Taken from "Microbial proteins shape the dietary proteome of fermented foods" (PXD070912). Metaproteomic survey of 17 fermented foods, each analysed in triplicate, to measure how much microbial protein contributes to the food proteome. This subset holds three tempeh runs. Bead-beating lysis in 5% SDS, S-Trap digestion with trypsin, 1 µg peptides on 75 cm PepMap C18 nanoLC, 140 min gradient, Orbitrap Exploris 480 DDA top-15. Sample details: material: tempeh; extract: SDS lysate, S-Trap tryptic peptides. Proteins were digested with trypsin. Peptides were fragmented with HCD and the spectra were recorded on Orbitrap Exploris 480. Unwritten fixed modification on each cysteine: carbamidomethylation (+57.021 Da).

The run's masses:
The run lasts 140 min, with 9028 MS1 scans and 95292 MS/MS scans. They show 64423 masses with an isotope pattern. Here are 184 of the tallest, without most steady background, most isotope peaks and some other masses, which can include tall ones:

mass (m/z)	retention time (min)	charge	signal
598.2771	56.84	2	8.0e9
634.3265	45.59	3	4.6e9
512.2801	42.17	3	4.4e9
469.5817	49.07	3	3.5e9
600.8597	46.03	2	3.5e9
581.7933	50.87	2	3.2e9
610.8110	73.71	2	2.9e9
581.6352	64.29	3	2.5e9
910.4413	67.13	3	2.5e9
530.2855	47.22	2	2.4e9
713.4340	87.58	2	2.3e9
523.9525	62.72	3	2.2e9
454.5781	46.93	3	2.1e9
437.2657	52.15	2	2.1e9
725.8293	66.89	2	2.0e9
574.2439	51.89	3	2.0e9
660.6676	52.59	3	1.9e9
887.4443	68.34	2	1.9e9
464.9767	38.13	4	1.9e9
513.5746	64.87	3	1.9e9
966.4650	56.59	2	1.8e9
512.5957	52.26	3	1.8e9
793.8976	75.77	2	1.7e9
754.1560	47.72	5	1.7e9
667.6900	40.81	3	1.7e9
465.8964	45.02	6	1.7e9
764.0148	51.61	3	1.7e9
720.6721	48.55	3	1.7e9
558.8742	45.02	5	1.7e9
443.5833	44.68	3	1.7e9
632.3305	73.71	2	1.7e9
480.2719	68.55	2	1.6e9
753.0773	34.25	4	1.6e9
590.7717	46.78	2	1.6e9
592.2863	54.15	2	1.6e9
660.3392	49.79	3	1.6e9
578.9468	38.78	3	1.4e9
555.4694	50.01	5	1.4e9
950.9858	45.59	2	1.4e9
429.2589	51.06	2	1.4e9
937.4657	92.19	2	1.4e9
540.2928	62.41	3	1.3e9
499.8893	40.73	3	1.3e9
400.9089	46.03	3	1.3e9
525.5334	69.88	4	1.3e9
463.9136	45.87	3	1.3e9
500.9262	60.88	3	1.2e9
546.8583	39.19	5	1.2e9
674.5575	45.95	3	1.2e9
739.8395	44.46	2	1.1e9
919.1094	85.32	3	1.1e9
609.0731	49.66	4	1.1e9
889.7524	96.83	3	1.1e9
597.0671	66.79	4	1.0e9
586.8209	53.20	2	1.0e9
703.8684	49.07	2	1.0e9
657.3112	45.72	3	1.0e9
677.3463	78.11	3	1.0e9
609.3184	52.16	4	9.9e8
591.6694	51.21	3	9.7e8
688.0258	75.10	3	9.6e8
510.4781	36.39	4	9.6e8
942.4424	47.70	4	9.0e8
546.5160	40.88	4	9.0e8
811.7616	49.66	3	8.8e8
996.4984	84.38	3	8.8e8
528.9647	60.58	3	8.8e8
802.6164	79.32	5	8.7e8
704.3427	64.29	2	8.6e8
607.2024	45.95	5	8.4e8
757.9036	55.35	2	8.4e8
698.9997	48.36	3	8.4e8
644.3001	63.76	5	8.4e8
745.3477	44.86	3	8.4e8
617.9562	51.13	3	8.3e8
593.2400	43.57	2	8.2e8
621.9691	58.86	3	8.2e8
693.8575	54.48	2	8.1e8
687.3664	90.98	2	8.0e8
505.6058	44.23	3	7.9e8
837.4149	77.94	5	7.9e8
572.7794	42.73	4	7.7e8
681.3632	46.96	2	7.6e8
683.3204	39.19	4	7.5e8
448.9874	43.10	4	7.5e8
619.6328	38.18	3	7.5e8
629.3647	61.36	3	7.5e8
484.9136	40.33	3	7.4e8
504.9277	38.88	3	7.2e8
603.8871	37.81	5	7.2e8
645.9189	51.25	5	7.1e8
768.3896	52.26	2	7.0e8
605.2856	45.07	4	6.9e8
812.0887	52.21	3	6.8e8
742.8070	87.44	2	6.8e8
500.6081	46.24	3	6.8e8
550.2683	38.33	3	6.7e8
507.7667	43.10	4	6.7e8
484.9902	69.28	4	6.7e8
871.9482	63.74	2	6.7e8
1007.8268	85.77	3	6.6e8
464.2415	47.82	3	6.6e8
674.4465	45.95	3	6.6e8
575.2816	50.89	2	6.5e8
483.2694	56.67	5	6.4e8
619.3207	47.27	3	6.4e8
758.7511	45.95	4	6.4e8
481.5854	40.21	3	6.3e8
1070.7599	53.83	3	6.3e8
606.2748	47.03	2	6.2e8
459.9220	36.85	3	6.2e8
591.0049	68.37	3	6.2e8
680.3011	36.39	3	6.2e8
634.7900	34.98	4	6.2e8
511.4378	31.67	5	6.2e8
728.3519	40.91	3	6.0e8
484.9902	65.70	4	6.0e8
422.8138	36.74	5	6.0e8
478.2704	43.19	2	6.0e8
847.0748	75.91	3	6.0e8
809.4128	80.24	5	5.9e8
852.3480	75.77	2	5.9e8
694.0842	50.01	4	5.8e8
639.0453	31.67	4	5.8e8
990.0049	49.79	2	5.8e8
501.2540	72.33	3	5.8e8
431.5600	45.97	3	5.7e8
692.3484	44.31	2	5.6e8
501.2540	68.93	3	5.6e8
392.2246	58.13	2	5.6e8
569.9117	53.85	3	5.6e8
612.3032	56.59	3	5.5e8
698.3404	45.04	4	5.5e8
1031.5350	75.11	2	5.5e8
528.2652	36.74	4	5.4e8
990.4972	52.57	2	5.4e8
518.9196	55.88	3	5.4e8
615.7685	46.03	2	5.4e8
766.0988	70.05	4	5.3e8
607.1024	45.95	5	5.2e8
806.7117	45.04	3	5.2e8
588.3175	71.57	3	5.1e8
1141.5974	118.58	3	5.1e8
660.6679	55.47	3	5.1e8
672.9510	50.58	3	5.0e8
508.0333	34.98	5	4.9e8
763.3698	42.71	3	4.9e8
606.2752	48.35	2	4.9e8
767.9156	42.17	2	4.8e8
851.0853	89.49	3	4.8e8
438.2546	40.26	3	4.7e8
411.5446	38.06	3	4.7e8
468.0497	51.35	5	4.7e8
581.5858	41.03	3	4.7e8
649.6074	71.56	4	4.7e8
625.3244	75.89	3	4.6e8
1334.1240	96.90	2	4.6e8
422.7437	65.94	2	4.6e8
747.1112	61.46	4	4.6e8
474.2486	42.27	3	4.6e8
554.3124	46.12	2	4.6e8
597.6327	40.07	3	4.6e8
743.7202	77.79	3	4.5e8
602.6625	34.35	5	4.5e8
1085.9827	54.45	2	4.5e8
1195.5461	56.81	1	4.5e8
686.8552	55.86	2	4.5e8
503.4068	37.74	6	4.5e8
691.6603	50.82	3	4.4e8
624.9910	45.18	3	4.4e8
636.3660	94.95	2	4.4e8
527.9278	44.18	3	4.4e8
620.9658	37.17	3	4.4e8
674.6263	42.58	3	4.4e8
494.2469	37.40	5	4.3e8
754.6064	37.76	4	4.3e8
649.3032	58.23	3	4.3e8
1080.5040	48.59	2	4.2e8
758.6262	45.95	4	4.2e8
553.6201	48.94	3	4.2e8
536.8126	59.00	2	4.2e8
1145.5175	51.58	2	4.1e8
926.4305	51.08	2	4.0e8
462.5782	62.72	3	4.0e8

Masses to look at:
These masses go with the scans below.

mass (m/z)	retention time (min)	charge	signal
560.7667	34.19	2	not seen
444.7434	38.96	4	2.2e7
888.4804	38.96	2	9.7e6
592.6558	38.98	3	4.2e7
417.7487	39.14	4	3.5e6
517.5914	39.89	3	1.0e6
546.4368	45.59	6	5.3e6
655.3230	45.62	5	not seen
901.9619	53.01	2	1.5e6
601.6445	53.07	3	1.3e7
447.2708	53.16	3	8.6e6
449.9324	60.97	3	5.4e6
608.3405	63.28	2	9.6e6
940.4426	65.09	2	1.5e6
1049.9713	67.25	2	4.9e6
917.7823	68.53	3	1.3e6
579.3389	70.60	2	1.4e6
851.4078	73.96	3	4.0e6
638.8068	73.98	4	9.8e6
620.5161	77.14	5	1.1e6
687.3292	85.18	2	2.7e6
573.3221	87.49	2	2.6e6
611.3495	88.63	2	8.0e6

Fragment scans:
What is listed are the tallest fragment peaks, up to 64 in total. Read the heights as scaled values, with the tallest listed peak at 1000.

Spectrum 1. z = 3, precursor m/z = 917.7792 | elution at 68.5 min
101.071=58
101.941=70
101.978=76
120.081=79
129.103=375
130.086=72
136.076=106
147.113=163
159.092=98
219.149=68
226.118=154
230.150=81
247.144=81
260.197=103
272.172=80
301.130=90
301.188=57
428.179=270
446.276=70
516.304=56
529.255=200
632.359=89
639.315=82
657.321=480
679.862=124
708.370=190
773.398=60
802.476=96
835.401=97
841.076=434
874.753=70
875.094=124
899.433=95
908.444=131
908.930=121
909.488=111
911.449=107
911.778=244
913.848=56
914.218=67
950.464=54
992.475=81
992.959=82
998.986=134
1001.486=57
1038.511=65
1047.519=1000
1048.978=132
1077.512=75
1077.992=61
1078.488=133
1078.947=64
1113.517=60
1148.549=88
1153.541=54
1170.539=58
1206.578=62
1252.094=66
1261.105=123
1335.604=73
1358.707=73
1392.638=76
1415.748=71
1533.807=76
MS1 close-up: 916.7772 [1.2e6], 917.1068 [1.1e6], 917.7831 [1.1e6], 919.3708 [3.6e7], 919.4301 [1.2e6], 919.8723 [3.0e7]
Interpretation: KTPQSDPPPEEEGPDDTKGIWWLK with an M+1 precursor, probability 0.99
Peak annotations:
ion	m/z
Imm-Q	101.071
y1-H2O	129.103
y1-NH3	130.086
y1	147.113
Imm-W	159.092
int. PQ	226.118
b2	230.150
y2	260.197
int. PQSD	428.179
y3	446.276
y8²⁺	516.304
y4	632.359
b6-H2O	639.315
b6	657.321
y11²⁺	679.862
y12²⁺	708.370
y6	802.476
y23³⁺	874.753
y23³⁺ 13C	875.094
prec-H2O³⁺	911.449
prec-NH3³⁺	911.778
y16²⁺	950.464
y17²⁺	998.986
y18-H2O²⁺	1038.511
y18²⁺	1047.519
b10	1077.512
y20²⁺	1148.549
b11	1206.578
y22-H2O²⁺	1252.094
y22²⁺	1261.105
b12	1335.604
y11	1358.707
b13	1392.638
y12	1415.748

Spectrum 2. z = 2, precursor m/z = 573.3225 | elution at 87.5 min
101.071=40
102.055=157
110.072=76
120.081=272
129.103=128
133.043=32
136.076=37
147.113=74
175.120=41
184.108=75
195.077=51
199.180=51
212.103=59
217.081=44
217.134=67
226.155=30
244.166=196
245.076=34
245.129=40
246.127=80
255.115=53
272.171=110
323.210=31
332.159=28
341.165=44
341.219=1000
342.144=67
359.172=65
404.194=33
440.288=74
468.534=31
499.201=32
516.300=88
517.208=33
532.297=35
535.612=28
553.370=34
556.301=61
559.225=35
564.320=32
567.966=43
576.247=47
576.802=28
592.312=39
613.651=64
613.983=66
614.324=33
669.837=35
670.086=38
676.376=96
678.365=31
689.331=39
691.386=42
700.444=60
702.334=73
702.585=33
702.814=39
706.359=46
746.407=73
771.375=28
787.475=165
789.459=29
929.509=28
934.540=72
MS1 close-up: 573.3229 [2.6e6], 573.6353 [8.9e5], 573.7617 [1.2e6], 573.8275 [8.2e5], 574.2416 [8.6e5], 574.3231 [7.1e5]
Interpretation: NPFSFLVPPK, probability 0.99
Peak annotations:
ion	m/z
Imm-F	120.081
y1-H2O	129.103
y1	147.113
a2	184.108
b2-NH3	195.077
b2	212.103
int. PF-CO	217.134
y2-H2O	226.155
y2	244.166
int. PF	245.129
y3-H2O	323.210
int. PFS	332.159
b3-H2O	341.165
y3	341.219
b3-NH3	342.144
b3	359.172
y4	440.288
y9²⁺	516.300
y5	553.370
prec-H2O²⁺	564.320
b5-NH3	576.247
int. PFSFL	592.312
a6	678.365
b6-NH3	689.331
int. PFSFLV	691.386
y6	700.444
b6	706.359
y7	787.475
y8	934.540

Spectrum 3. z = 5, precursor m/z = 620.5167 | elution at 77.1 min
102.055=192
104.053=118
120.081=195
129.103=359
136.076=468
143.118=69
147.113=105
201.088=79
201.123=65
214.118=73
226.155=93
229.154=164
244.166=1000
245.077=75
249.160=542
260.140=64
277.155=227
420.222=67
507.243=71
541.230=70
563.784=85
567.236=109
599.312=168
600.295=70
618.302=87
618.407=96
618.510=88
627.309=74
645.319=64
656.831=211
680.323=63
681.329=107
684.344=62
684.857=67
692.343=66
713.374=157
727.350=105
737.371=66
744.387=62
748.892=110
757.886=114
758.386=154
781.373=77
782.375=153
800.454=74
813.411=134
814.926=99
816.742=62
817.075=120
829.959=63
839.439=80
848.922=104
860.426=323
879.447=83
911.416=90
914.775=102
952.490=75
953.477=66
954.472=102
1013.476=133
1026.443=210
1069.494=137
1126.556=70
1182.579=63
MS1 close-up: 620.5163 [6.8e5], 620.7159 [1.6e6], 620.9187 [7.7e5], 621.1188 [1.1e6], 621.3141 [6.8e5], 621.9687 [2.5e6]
Interpretation: LYMEARPLEEGLAEAIDDGKIGPRDDPK, probability 0.90
Peak annotations:
ion	m/z
Imm-E	102.055
Imm-M	104.053
y1-H2O	129.103
Imm-Y	136.076
y1	147.113
y2-H2O	226.155
y2	244.166
a2	249.160
b2	277.155
y11²⁺	599.312
b11²⁺	645.319
y12²⁺	656.831
y13²⁺	713.374
b13²⁺	737.371
y14²⁺	748.892
y15²⁺	813.411
y16²⁺	848.922

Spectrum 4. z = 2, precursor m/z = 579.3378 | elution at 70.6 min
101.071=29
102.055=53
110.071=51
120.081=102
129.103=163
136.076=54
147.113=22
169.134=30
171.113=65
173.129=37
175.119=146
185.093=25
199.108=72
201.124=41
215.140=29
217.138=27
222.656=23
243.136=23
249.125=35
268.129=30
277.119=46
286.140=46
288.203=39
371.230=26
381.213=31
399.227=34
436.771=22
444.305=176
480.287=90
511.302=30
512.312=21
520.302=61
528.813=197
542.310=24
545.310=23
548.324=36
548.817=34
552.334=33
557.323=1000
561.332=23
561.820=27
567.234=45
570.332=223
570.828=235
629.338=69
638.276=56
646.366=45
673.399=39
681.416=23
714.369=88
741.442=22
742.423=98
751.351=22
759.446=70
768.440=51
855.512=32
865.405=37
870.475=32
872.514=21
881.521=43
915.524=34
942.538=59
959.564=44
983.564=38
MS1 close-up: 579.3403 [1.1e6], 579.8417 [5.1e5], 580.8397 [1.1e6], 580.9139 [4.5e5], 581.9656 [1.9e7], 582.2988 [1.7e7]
Interpretation: TPSILSDRLR, probability 0.99
Peak annotations:
ion	m/z
a2	171.113
int. SI-CO	173.129
y1	175.119
int. PS	185.093
b2	199.108
int. SI	201.124
b3-H2O	268.129
b3	286.140
y2	288.203
a4	371.230
b4-H2O	381.213
b4	399.227
y7²⁺	436.771
y3	444.305
y8²⁺	480.287
b5	512.312
y9-NH3²⁺	520.302
y9²⁺	528.813
y4-NH3	542.310
prec-H2O²⁺	570.332
prec-NH3²⁺	570.828
y5-NH3	629.338
y5	646.366
b7	714.369
y6-H2O	741.442
y6-NH3	742.423
y6	759.446
y7-NH3	855.512
b8	870.475
y8-NH3	942.538
y8	959.564
b9	983.564

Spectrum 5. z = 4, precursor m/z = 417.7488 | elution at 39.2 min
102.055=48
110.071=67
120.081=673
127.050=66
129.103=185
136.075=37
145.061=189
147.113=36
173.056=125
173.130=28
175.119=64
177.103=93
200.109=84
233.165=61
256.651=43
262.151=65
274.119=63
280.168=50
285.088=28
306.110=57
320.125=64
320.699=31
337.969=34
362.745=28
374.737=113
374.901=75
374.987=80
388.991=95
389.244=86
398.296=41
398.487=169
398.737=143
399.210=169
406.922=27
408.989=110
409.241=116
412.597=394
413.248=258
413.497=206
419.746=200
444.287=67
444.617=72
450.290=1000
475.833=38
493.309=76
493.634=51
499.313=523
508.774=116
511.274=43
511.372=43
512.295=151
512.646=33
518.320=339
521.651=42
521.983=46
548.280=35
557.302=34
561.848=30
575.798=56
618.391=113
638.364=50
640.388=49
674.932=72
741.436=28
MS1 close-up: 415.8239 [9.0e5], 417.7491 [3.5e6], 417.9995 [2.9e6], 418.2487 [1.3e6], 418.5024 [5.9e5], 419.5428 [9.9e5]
Interpretation: DGFIIRKPTKIHSR, probability 0.99
Peak annotations:
ion	m/z
Imm-H	110.071
Imm-F	120.081
a2	145.061
b2	173.056
y1	175.119
y3²⁺	200.109
y4²⁺	256.651
y2	262.151
y7³⁺	280.168
b3	320.125
y5²⁺	320.699
y11⁴⁺	337.969
y12⁴⁺	374.737
y9³⁺	374.901
y12⁴⁺ 13C	374.987
y13⁴⁺	388.991
y13⁴⁺ 13C	389.244
y3	399.210
y10³⁺	412.597
prec-H2O⁴⁺	413.248
prec-NH3⁴⁺	413.497
y7²⁺	419.746
y11³⁺	450.290
y12³⁺	499.313
int. IIRK	511.372
y4	512.295
y13³⁺	518.320
y9²⁺	561.848
y10²⁺	618.391
y5	640.388
y11²⁺	674.932
y6	741.436

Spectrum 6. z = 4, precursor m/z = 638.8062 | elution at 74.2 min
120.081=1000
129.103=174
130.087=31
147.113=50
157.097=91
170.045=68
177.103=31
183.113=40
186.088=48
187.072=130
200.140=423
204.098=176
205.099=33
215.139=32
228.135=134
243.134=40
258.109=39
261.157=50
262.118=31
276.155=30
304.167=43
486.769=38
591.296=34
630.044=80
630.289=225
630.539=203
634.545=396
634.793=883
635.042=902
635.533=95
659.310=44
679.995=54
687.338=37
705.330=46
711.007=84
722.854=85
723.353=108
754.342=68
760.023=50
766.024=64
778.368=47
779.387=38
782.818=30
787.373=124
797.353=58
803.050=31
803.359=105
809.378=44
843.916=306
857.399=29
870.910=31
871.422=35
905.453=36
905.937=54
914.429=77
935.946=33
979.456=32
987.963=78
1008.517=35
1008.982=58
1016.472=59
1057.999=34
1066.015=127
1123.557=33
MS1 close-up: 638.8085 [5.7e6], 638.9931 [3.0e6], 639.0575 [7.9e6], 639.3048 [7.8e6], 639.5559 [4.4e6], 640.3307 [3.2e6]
Interpretation: VGFSTSSLHSHGVKCGDLFNFANA, probability 0.90
Peak annotations:
ion	m/z
Imm-F	120.081
a2	129.103
b2	157.097
y2-H2O	186.088
y2-NH3	187.072
y2	204.098
y2 13C	205.099
y3-NH3	258.109
b3	304.167
prec-NH3⁴⁺	634.545
prec-NH3⁴⁺ 13C	634.793
prec-NH3⁴⁺ 13C2	635.042
b20³⁺	711.007
b21³⁺	760.023
b8	779.387
b19²⁺	1008.982
b20²⁺	1066.015

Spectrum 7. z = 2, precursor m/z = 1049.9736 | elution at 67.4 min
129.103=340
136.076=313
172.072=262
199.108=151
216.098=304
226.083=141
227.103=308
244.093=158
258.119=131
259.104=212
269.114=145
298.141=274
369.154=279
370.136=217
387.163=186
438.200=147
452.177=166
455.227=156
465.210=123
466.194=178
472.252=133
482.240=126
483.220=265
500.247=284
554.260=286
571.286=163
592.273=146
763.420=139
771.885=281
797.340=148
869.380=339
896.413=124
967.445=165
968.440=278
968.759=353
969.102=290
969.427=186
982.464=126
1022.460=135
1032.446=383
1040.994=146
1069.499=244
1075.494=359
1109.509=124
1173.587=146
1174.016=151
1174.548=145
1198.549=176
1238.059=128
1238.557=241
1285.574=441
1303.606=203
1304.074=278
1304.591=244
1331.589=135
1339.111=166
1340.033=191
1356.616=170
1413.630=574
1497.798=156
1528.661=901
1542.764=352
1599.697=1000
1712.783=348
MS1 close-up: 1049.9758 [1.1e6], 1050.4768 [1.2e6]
Interpretation: GNSQLADGASESLHVSNYSY, probability 0.99
Peak annotations:
ion	m/z
Imm-Y	136.076
b2	172.072
int. SQ	216.098
int. ADG	244.093
b3	259.104
y2	269.114
b4-H2O	369.154
b4-NH3	370.136
b4	387.163
int. SNYS	452.177
a5	472.252
b5-H2O	482.240
b5-NH3	483.220
b5	500.247
b6-NH3	554.260
b6	571.286
b9-NH3	797.340
y7	869.380
y8	982.464
y9	1069.499
y10	1198.549
y11	1285.574
y12	1356.616
y13	1413.630
y14	1528.661
y15	1599.697
y16	1712.783

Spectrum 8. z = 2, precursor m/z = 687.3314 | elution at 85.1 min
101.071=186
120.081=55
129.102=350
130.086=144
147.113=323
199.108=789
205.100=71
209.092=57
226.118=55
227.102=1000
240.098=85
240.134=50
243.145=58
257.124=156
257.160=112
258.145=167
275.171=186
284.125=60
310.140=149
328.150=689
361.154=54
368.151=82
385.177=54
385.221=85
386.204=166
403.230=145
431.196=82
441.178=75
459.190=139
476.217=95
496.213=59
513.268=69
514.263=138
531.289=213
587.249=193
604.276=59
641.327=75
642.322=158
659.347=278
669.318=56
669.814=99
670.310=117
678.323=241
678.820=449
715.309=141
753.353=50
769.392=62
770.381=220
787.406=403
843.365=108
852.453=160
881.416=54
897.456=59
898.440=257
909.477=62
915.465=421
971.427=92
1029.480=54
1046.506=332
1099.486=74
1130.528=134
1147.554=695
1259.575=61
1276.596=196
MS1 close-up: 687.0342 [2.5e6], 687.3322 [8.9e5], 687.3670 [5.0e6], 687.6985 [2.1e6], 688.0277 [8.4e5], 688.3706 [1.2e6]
Interpretation: PETMQQQQQQK, probability 0.99
Peak annotations:
ion	m/z
Imm-Q	101.071
y1-H2O	129.102
y1-NH3	130.086
y1	147.113
a2	199.108
b2-H2O	209.092
b2	227.102
int. QQ	257.124
y2-H2O	257.160
y2-NH3	258.145
y2	275.171
b3-H2O	310.140
b3	328.150
int. TMQ	361.154
y3-H2O	385.221
y3-NH3	386.204
y3	403.230
a4	431.196
b4-H2O	441.178
b4	459.190
y4-NH3	514.263
y4	531.289
b5	587.249
y5-NH3	642.322
y5	659.347
prec-H2O²⁺	678.323
prec-NH3²⁺	678.820
b6	715.309
y6-NH3	770.381
y6	787.406
b7	843.365
y7-NH3	898.440
y7	915.465
b8	971.427
y8-NH3	1029.480
y8	1046.506
b9	1099.486
y9-NH3	1130.528
y9	1147.554
y10-NH3	1259.575
y10	1276.596

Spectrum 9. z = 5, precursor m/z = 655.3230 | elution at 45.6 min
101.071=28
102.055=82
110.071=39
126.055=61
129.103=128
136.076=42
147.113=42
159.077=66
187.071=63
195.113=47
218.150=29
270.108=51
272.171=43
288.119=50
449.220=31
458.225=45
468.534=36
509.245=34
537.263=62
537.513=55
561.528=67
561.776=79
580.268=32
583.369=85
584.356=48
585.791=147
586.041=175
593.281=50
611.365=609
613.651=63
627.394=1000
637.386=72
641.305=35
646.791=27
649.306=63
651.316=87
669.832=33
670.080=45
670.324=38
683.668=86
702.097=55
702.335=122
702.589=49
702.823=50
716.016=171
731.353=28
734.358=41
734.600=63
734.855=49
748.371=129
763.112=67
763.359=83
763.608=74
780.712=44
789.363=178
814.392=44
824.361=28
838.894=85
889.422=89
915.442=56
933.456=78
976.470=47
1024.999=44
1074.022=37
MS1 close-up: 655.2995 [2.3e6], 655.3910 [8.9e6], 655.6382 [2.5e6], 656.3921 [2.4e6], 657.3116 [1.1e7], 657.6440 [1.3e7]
Interpretation: KTEEATATTPPPPPPVASLEHGEGAHHEGEAK, probability 0.90
Peak annotations:
ion	m/z
Imm-E	102.055
Imm-H	110.071
y1-H2O	129.103
y1	147.113
y2	218.150
b9-H2O²⁺	458.225
y19³⁺	651.316
y6	670.324
y20³⁺	683.668
y21³⁺	716.016
b7	731.353
y22³⁺	748.371
y23³⁺	780.712
y7-H2O	789.363
y24³⁺	814.392
b9-H2O	915.442
b9	933.456
y19²⁺	976.470
y20²⁺	1024.999

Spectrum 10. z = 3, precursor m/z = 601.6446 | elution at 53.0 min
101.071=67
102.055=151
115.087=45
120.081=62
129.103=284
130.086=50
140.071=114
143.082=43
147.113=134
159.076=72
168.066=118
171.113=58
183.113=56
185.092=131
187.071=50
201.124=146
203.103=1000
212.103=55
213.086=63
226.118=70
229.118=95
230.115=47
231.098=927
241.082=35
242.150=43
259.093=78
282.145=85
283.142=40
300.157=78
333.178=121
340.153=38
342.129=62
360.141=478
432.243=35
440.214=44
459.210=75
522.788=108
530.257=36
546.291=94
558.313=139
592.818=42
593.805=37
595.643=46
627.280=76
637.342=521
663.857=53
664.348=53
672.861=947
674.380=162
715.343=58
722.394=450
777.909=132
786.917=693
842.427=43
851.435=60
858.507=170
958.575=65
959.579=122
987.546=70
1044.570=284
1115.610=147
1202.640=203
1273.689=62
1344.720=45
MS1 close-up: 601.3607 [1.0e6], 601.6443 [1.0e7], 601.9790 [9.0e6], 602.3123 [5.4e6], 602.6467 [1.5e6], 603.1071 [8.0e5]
Interpretation: TEEVAASAGEALKNVGEK, probability 0.99
Peak annotations:
ion	m/z
Imm-E	102.055
int. AA-CO	115.087
y1-H2O	129.103
y1-NH3	130.086
int. AA	143.082
y1	147.113
int. AS	159.076
int. VA	171.113
int. GE	187.071
int. EV-CO	201.124
a2	203.103
int. AAS-H2O	212.103
b2-H2O	213.086
int. EV	229.118
int. AAS	230.115
b2	231.098
int. EE-H2O	241.082
int. VAA	242.150
int. EE	259.093
int. EVA-H2O	282.145
int. EVA	300.157
y3	333.178
b3-H2O	342.129
b3	360.141
y4	432.243
b4	459.210
y10²⁺	522.788
y5	546.291
y11²⁺	558.313
y12-H2O²⁺	592.818
prec-H2O³⁺	595.643
y13²⁺	637.342
y14-H2O²⁺	663.857
y14-NH3²⁺	664.348
y14²⁺	672.861
y6	674.380
y15²⁺	722.394
y16-H2O²⁺	777.909
y16²⁺	786.917
y17-H2O²⁺	842.427
y17²⁺	851.435
y8	858.507
y9	987.546
y10	1044.570
y11	1115.610
y12	1202.640
y13	1273.689
y14	1344.720

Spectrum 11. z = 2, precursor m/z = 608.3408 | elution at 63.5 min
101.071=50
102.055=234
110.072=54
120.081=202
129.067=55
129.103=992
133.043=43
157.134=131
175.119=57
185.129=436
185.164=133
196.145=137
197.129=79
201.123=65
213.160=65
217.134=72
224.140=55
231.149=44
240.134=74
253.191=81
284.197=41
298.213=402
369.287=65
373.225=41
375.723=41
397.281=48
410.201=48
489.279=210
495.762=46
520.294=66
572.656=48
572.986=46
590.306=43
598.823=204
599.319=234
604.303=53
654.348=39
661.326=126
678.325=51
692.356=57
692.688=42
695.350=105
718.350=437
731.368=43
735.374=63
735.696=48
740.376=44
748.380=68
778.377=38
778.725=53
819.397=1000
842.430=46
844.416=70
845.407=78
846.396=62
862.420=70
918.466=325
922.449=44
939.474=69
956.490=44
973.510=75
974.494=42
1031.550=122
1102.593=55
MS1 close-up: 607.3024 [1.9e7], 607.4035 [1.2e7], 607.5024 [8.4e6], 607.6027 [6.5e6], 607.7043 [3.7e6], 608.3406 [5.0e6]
Interpretation: IALVTGGDSGIGR, probability 0.99
Peak annotations:
ion	m/z
a2	157.134
y1	175.119
b2	185.129
int. LV-CO	185.164
int. VT	201.123
int. LV	213.160
int. ALV	284.197
b3	298.213
a4	369.287
b4	397.281
y9²⁺	410.201
y5	489.279
y6	604.303
y7	661.326
y8	718.350
y9	819.397
y10	918.466
y11	1031.550
y12	1102.593

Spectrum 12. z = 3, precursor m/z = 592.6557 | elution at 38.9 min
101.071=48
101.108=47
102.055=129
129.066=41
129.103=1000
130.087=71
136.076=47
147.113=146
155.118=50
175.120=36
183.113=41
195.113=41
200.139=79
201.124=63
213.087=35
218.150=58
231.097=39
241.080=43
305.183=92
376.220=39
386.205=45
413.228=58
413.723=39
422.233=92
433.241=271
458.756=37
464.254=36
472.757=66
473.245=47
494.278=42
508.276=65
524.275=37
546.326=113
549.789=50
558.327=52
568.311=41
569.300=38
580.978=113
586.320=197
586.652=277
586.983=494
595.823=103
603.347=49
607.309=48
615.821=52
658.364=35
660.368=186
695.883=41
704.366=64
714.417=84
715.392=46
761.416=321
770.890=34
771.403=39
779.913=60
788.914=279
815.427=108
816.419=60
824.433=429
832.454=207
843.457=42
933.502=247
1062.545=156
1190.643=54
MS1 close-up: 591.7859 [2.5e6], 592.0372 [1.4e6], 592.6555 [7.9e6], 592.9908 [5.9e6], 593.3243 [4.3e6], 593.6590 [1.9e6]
Interpretation: KAGESIKETATNIGASAK, probability 0.99
Peak annotations:
ion	m/z
int. AG-CO	101.071
a1	101.108
Imm-E	102.055
int. AG	129.066
y1-H2O	129.103
y1-NH3	130.087
y1	147.113
b2-NH3	183.113
b2	200.139
y2-NH3	201.124
int. ET-H2O	213.087
y2	218.150
int. ET	231.097
y3	305.183
y4	376.220
b4	386.205
b8-H2O²⁺	413.228
b8-NH3²⁺	413.723
b8²⁺	422.233
y5	433.241
b9²⁺	472.757
b10²⁺	508.276
y6	546.326
b11-H2O²⁺	549.789
a6	558.327
b6-H2O	568.311
b6-NH3	569.300
b6	586.320
prec-H2O³⁺	586.652
prec-NH3³⁺	586.983
y12²⁺	595.823
b12-NH3²⁺	607.309
b12²⁺	615.821
y7	660.368
y14²⁺	695.883
b7	714.417
y8	761.416
b16-NH3²⁺	771.403
b16²⁺	779.913
y16²⁺	788.914
b17²⁺	815.427
y17²⁺	824.433
y9	832.454
b8	843.457
y10	933.502
y11	1062.545
y12	1190.643

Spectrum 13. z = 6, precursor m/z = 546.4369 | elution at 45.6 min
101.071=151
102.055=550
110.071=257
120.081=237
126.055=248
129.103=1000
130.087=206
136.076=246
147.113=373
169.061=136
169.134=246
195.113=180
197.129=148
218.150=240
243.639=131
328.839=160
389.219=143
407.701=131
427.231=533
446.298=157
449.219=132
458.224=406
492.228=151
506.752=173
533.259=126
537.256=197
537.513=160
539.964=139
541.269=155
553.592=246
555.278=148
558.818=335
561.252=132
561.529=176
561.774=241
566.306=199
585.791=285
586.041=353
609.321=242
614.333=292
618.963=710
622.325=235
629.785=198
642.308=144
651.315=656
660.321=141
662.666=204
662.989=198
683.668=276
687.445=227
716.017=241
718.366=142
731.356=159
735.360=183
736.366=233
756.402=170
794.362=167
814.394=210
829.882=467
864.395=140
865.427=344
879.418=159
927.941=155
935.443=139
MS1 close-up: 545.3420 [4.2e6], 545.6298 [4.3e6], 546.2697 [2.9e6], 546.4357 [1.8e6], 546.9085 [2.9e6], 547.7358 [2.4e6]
Interpretation: KTEEATATTPPPPPPVASLEHGEGAHHEGEAK with an M+1 precursor, probability 0.98
Peak annotations:
ion	m/z
Imm-E	102.055
Imm-H	110.071
y1-H2O	129.103
y1-NH3	130.087
y1	147.113
int. PV-CO	169.134
int. PP	195.113
int. PV	197.129
y2	218.150
int. PPPP	389.219
b8-H2O²⁺	407.701
b9-H2O²⁺	458.224
b10-H2O²⁺	506.752
y5	533.259
b5-H2O	541.269
y16³⁺	553.592
b11-H2O²⁺	555.278
y11²⁺	561.252
y18³⁺	618.963
y12²⁺	629.785
b6-H2O	642.308
y19³⁺	651.315
b6	660.321
y20³⁺	683.668
y21³⁺	716.017
b7	731.356
y15²⁺	794.362
y24³⁺	814.394
y16²⁺	829.882
y17²⁺	879.418
y18²⁺	927.941
y9	935.443

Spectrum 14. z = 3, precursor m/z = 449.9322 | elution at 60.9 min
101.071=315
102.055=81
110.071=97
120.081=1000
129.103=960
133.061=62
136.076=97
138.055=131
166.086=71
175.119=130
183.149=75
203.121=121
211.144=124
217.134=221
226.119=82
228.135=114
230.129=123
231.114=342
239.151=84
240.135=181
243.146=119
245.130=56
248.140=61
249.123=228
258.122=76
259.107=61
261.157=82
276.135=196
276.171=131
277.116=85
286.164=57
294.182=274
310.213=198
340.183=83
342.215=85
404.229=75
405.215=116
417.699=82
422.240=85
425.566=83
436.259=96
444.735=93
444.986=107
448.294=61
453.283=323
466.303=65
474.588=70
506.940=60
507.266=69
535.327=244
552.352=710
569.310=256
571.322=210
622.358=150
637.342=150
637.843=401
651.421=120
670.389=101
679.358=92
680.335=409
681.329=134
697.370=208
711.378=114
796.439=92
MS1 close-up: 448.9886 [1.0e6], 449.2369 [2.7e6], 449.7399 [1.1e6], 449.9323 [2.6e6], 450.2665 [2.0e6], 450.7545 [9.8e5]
Interpretation: NKPLVVQFQKF, probability 0.99
Peak annotations:
ion	m/z
Imm-Q	101.071
Imm-F	120.081
y1	166.086
b2-NH3	226.119
b2	243.146
y2-H2O	276.171
y2	294.182
int. PLV	310.213
y3-H2O	404.229
y3-NH3	405.215
y3	422.240
b4-NH3	436.259
b4	453.283
b5-NH3	535.327
b5	552.352
y4	569.310
b6	651.421
y5-NH3	680.335
y5	697.370
y6	796.439

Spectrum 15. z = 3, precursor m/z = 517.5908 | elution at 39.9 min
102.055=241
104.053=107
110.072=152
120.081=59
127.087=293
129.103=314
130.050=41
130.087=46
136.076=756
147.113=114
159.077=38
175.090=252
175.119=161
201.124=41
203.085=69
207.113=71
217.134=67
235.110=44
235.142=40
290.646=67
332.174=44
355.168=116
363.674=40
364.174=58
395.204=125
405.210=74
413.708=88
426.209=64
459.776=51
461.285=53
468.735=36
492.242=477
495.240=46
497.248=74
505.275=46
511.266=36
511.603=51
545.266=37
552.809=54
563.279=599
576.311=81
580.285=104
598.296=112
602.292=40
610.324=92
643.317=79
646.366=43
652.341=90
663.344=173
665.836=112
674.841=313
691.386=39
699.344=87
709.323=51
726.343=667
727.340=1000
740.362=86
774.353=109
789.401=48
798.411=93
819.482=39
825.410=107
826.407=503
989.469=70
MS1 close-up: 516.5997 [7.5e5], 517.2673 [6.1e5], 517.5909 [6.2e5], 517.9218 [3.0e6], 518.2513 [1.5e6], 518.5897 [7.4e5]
Interpretation: AMEDADVKTKWEK, probability 0.98
Peak annotations:
ion	m/z
Imm-E	102.055
Imm-M	104.053
y1-H2O	129.103
y1-NH3	130.087
y1	147.113
a2	175.090
b2	203.085
y7²⁺	459.776
b10²⁺	545.266
y9²⁺	552.809
y10²⁺	610.324
y11-H2O²⁺	665.836
y11²⁺	674.841
y5	691.386
y12²⁺	740.362
y6	819.482

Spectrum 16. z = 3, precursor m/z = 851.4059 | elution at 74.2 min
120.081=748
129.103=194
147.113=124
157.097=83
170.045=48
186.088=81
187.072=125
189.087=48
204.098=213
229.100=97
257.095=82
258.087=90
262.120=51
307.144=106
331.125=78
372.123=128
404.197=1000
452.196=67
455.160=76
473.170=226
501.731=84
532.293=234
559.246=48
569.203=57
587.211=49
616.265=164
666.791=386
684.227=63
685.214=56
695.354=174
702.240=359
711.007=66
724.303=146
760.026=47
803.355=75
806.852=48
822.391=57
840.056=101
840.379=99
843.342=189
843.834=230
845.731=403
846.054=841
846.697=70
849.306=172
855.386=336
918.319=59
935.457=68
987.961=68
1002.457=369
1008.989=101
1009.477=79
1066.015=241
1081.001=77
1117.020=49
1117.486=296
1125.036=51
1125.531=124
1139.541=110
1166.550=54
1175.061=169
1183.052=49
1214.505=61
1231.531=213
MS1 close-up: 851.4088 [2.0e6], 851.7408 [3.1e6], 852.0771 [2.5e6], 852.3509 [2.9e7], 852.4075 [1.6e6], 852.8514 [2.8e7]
Same neutral mass as scan 6, at another charge and at about the same time. Shared peaks include that scan's b2, b19²⁺, b20²⁺ and y2.
Interpretation: VGFSTSSLHSHGVKCGDLFNFANA, probability 0.90
Peak annotations:
ion	m/z
Imm-F	120.081
a2	129.103
b2	157.097
y2-H2O	186.088
y2-NH3	187.072
y2	204.098
y4-H2O	404.197
prec-NH3³⁺	845.731
b18²⁺	935.457
b19²⁺	1008.989
b20²⁺	1066.015
y21²⁺	1125.036
y21²⁺ 13C	1125.531
b21²⁺	1139.541
b22-NH3²⁺	1166.550
b22²⁺	1175.061

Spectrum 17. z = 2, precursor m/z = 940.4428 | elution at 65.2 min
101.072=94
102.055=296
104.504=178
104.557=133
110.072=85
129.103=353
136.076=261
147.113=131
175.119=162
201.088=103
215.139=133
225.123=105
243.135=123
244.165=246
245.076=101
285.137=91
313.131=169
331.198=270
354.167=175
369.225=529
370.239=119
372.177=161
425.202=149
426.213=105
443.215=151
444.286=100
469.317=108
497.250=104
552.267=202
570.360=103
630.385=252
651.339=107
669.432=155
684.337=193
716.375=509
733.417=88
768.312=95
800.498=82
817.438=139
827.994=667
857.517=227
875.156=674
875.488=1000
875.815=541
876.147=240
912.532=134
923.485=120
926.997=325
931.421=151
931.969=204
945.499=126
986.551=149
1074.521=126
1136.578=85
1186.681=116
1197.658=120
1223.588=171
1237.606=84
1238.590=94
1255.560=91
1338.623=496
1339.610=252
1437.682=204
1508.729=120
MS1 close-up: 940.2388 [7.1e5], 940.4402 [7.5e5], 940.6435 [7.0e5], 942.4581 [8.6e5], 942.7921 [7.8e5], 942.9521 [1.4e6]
Interpretation: ELEAVDSNEELVNYQK, probability 0.90
Peak annotations:
ion	m/z
Imm-Q	101.072
a1	102.055
y1-H2O	129.103
Imm-Y	136.076
y1	147.113
a2	215.139
b2-H2O	225.123
b2	243.135
b3-H2O	354.167
b3	372.177
b4-H2O	425.202
b4	443.215
y4	552.267
y5	651.339
y9	1136.578
y10	1223.588
y11	1338.623
y12	1437.682
y13	1508.729

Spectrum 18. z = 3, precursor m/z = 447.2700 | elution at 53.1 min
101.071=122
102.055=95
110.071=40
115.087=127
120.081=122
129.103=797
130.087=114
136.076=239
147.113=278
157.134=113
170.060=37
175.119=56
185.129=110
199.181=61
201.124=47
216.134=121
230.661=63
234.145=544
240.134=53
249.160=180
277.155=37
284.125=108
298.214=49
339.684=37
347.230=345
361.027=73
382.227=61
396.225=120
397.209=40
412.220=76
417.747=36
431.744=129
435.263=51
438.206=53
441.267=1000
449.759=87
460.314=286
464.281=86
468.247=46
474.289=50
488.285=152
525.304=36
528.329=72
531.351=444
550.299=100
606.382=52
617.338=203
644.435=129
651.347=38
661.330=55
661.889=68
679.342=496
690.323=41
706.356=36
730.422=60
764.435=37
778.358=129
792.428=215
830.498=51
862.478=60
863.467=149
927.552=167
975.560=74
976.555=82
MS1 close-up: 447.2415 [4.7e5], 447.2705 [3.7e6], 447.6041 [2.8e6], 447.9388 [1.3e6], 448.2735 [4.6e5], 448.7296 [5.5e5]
Interpretation: QGVKPGELAIISK, probability 0.99
Peak annotations:
ion	m/z
a1	101.071
Imm-E	102.055
y1-H2O	129.103
y1-NH3	130.087
y1	147.113
int. LA-CO	157.134
int. LA	185.129
int. IS	201.124
y2-H2O	216.134
y4²⁺	230.661
y2	234.145
int. PGE	284.125
int. LAI	298.214
b7-H2O²⁺	339.684
y3	347.230
b4-NH3	396.225
int. PGEL	397.209
int. KPGE	412.220
b9-H2O²⁺	431.744
prec-H2O³⁺	441.267
y4	460.314
y9²⁺	464.281
int. PGELA	468.247
b10-H2O²⁺	488.285
y10²⁺	528.329
y5	531.351
b6-NH3	550.299
y6	644.435
b7-NH3	679.342
b8-NH3	792.428
y8	830.498
b9-H2O	862.478
b9-NH3	863.467
y9	927.552
b10-H2O	975.560
b10-NH3	976.555

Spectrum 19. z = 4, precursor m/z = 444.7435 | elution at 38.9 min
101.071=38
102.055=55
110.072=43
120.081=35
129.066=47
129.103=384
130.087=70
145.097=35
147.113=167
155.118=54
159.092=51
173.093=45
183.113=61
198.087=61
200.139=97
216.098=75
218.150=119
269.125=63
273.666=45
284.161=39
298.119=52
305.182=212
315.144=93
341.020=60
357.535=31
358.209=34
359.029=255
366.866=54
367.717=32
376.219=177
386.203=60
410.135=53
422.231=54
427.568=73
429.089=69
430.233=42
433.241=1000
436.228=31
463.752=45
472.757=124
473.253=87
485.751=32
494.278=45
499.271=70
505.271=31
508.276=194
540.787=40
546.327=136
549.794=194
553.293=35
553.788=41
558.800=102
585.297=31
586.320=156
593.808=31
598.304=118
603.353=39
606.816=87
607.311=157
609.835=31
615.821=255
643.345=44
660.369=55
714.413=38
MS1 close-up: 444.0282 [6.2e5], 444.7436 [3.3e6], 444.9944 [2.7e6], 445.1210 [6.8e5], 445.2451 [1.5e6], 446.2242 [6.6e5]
Same neutral mass as scan 12, at another charge and at about the same time. Recurring here: scan 12's b12²⁺, y1, y2, y3, y4, y5, y6 and y7.
Interpretation: KAGESIKETATNIGASAK, probability 0.99
Peak annotations:
ion	m/z
int. AG-CO	101.071
Imm-E	102.055
int. AG	129.066
y1-H2O	129.103
y1-NH3	130.087
int. TA-CO	145.097
y1	147.113
int. TA	173.093
b2-NH3	183.113
int. TN-H2O	198.087
b2	200.139
int. TN	216.098
y2	218.150
y6²⁺	273.666
y3	305.182
y4-H2O	358.209
y4	376.219
b4	386.203
b8²⁺	422.231
int. KETA	430.233
y5	433.241
b9-H2O²⁺	463.752
b9²⁺	472.757
b10-H2O²⁺	499.271
b10²⁺	508.276
y6	546.327
b11-H2O²⁺	549.794
b11²⁺	558.800
b6	586.320
b12-H2O²⁺	606.816
b12-NH3²⁺	607.311
b12²⁺	615.821
y7-NH3	643.345
y7	660.369
b7	714.413

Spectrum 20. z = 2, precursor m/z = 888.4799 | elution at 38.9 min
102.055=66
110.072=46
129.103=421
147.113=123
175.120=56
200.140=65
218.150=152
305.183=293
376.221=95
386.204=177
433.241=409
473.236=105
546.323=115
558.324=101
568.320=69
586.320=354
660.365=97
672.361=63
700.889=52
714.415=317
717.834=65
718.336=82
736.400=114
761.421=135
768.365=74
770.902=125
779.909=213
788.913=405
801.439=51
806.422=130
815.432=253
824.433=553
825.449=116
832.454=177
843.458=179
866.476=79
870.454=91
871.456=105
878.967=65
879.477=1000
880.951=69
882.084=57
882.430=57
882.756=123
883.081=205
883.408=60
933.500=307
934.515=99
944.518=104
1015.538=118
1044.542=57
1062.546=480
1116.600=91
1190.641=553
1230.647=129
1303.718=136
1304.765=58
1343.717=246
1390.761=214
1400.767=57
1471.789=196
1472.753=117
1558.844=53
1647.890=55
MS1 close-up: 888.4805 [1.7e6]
Same neutral mass as scan 12, at another charge and at about the same time. Shared peaks include that scan's y7, y8, y9, y10, y11, y12, y16²⁺ and y17²⁺.
Interpretation: KAGESIKETATNIGASAK, probability 0.99
Peak annotations:
ion	m/z
Imm-E	102.055
y1-H2O	129.103
y1	147.113
b2	200.140
y2	218.150
y3	305.183
y4	376.221
b4	386.204
y5	433.241
b5	473.236
y6	546.323
a6	558.324
b6	586.320
y7	660.365
b13²⁺	672.361
b7	714.415
b15²⁺	736.400
y8	761.421
b16-H2O²⁺	770.902
b16²⁺	779.909
y16²⁺	788.913
b17-H2O²⁺	806.422
b17²⁺	815.432
y17²⁺	824.433
b8-H2O	825.449
y9	832.454
b8	843.458
prec-H2O²⁺	879.477
y10	933.500
b9	944.518
b10	1015.538
y11-H2O	1044.542
y11	1062.546
b11	1116.600
y12	1190.641
b12	1230.647
y13	1303.718
b13	1343.717
y14	1390.761
b15	1471.789

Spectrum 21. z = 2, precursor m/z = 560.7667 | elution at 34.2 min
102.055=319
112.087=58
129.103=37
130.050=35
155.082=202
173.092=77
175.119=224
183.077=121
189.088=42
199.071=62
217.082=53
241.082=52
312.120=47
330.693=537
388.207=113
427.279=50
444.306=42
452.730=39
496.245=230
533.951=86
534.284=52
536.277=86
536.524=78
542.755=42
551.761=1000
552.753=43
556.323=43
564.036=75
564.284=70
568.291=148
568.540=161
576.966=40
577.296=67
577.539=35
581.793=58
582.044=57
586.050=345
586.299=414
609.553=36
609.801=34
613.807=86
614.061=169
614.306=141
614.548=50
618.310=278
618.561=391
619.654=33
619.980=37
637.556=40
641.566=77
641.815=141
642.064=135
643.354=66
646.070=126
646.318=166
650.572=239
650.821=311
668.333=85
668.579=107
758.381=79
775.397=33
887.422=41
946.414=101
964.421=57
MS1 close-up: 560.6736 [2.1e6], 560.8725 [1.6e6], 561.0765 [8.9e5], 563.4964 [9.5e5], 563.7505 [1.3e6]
Interpretation: ESEDSELRR, probability 0.99
Peak annotations:
ion	m/z
a1	102.055
Imm-R-NH3	112.087
y1	175.119
a2	189.088
b2-H2O	199.071
b2	217.082
y5²⁺	330.693
y6²⁺	388.207
y3-NH3	427.279
y3	444.306
y7²⁺	452.730
y8²⁺	496.245
prec-H2O²⁺	551.761
y4-NH3	556.323
y5-NH3	643.354
y6-NH3	758.381
y7-NH3	887.422
b8	946.414

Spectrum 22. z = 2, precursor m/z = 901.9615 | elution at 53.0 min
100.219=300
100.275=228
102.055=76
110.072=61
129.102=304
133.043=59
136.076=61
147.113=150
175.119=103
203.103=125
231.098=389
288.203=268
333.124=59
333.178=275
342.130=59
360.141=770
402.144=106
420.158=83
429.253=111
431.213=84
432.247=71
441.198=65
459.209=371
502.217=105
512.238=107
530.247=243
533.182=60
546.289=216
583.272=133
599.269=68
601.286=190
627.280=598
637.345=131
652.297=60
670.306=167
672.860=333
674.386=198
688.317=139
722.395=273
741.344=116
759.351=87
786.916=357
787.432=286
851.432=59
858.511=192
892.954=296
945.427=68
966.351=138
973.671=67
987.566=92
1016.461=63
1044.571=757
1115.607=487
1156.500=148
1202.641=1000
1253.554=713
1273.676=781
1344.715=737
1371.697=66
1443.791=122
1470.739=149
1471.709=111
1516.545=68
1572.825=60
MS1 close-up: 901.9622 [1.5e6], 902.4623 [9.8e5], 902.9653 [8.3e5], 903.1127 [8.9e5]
The same neutral mass as scan 10, in a different charge state and at about the same time. Shared peaks include that scan's y12, y13, y13²⁺, y14, y14²⁺, y15²⁺, y16²⁺ and y17²⁺.
Interpretation: TEEVAASAGEALKNVGEK, probability 0.99
Peak annotations:
ion	m/z
Imm-E	102.055
y1-H2O	129.102
y1	147.113
a2	203.103
b2	231.098
y3	333.178
b3-H2O	342.130
b3	360.141
a4	431.213
y4	432.247
b4-H2O	441.198
b4	459.209
b5-H2O	512.238
b5	530.247
y5	546.289
b6-H2O	583.272
b6	601.286
y13²⁺	637.345
b7-H2O	670.306
y14²⁺	672.860
y6	674.386
b7	688.317
y15²⁺	722.395
b8-H2O	741.344
b8	759.351
y16²⁺	786.916
y17²⁺	851.432
y8	858.511
prec-H2O²⁺	892.954
b10	945.427
b11	1016.461
y10	1044.571
y11	1115.607
y12	1202.641
y13	1273.676
y14	1344.715
y15	1443.791
b15	1470.739
y16	1572.825

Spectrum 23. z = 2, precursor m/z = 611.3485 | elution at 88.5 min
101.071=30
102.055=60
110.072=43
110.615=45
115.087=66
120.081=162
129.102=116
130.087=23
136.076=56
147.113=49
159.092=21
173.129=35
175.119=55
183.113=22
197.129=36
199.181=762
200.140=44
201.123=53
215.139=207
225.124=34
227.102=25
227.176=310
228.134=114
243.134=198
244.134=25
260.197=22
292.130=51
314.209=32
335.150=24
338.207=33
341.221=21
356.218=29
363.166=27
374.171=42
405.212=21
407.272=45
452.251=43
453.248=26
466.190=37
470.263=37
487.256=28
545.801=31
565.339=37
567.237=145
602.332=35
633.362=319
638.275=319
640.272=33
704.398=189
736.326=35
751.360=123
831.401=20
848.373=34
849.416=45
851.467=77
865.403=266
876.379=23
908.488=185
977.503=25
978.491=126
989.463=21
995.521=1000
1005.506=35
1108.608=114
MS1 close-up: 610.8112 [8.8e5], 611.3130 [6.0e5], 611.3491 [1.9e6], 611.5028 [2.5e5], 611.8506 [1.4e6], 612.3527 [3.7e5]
Interpretation: ILSGFAPEFLK, probability 0.99
Peak annotations:
ion	m/z
Imm-E	102.055
Imm-F	120.081
y1-H2O	129.102
y1-NH3	130.087
y1	147.113
int. LS-CO	173.129
int. LS-H2O	183.113
a2	199.181
int. LS	201.123
int. PE	227.102
b2	227.176
y2	260.197
int. SGF	292.130
b3	314.209
int. SGFA	363.166
int. PEF	374.171
int. LSGF	405.212
int. PEFL	487.256
y10-H2O²⁺	545.801
y5	633.362
y6	704.398
y7	851.467
y8	908.488
y9-H2O	977.503
y9-NH3	978.491
y9	995.521
y10	1108.608

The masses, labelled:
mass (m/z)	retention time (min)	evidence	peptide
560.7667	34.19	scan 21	ESEDSELRR
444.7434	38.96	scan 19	KAGESIKETATNIGASAK
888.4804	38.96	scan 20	KAGESIKETATNIGASAK
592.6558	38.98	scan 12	KAGESIKETATNIGASAK
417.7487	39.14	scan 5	DGFIIRKPTKIHSR
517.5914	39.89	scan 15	AMEDADVKTKWEK
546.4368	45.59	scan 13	KTEEATATTPPPPPPVASLEHGEGAHHEGEAK with an M+1 precursor
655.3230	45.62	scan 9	KTEEATATTPPPPPPVASLEHGEGAHHEGEAK
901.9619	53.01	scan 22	TEEVAASAGEALKNVGEK
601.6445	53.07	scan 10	TEEVAASAGEALKNVGEK
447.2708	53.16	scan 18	QGVKPGELAIISK
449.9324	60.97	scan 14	NKPLVVQFQKF
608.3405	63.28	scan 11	IALVTGGDSGIGR
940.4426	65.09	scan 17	ELEAVDSNEELVNYQK
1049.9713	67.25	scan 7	GNSQLADGASESLHVSNYSY
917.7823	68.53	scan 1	KTPQSDPPPEEEGPDDTKGIWWLK with an M+1 precursor
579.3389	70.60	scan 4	TPSILSDRLR
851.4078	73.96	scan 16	VGFSTSSLHSHGVKCGDLFNFANA
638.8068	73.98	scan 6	VGFSTSSLHSHGVKCGDLFNFANA
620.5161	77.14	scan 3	LYMEARPLEEGLAEAIDDGKIGPRDDPK
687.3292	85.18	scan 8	PETMQQQQQQK
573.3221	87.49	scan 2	NPFSFLVPPK
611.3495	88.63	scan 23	ILSGFAPEFLK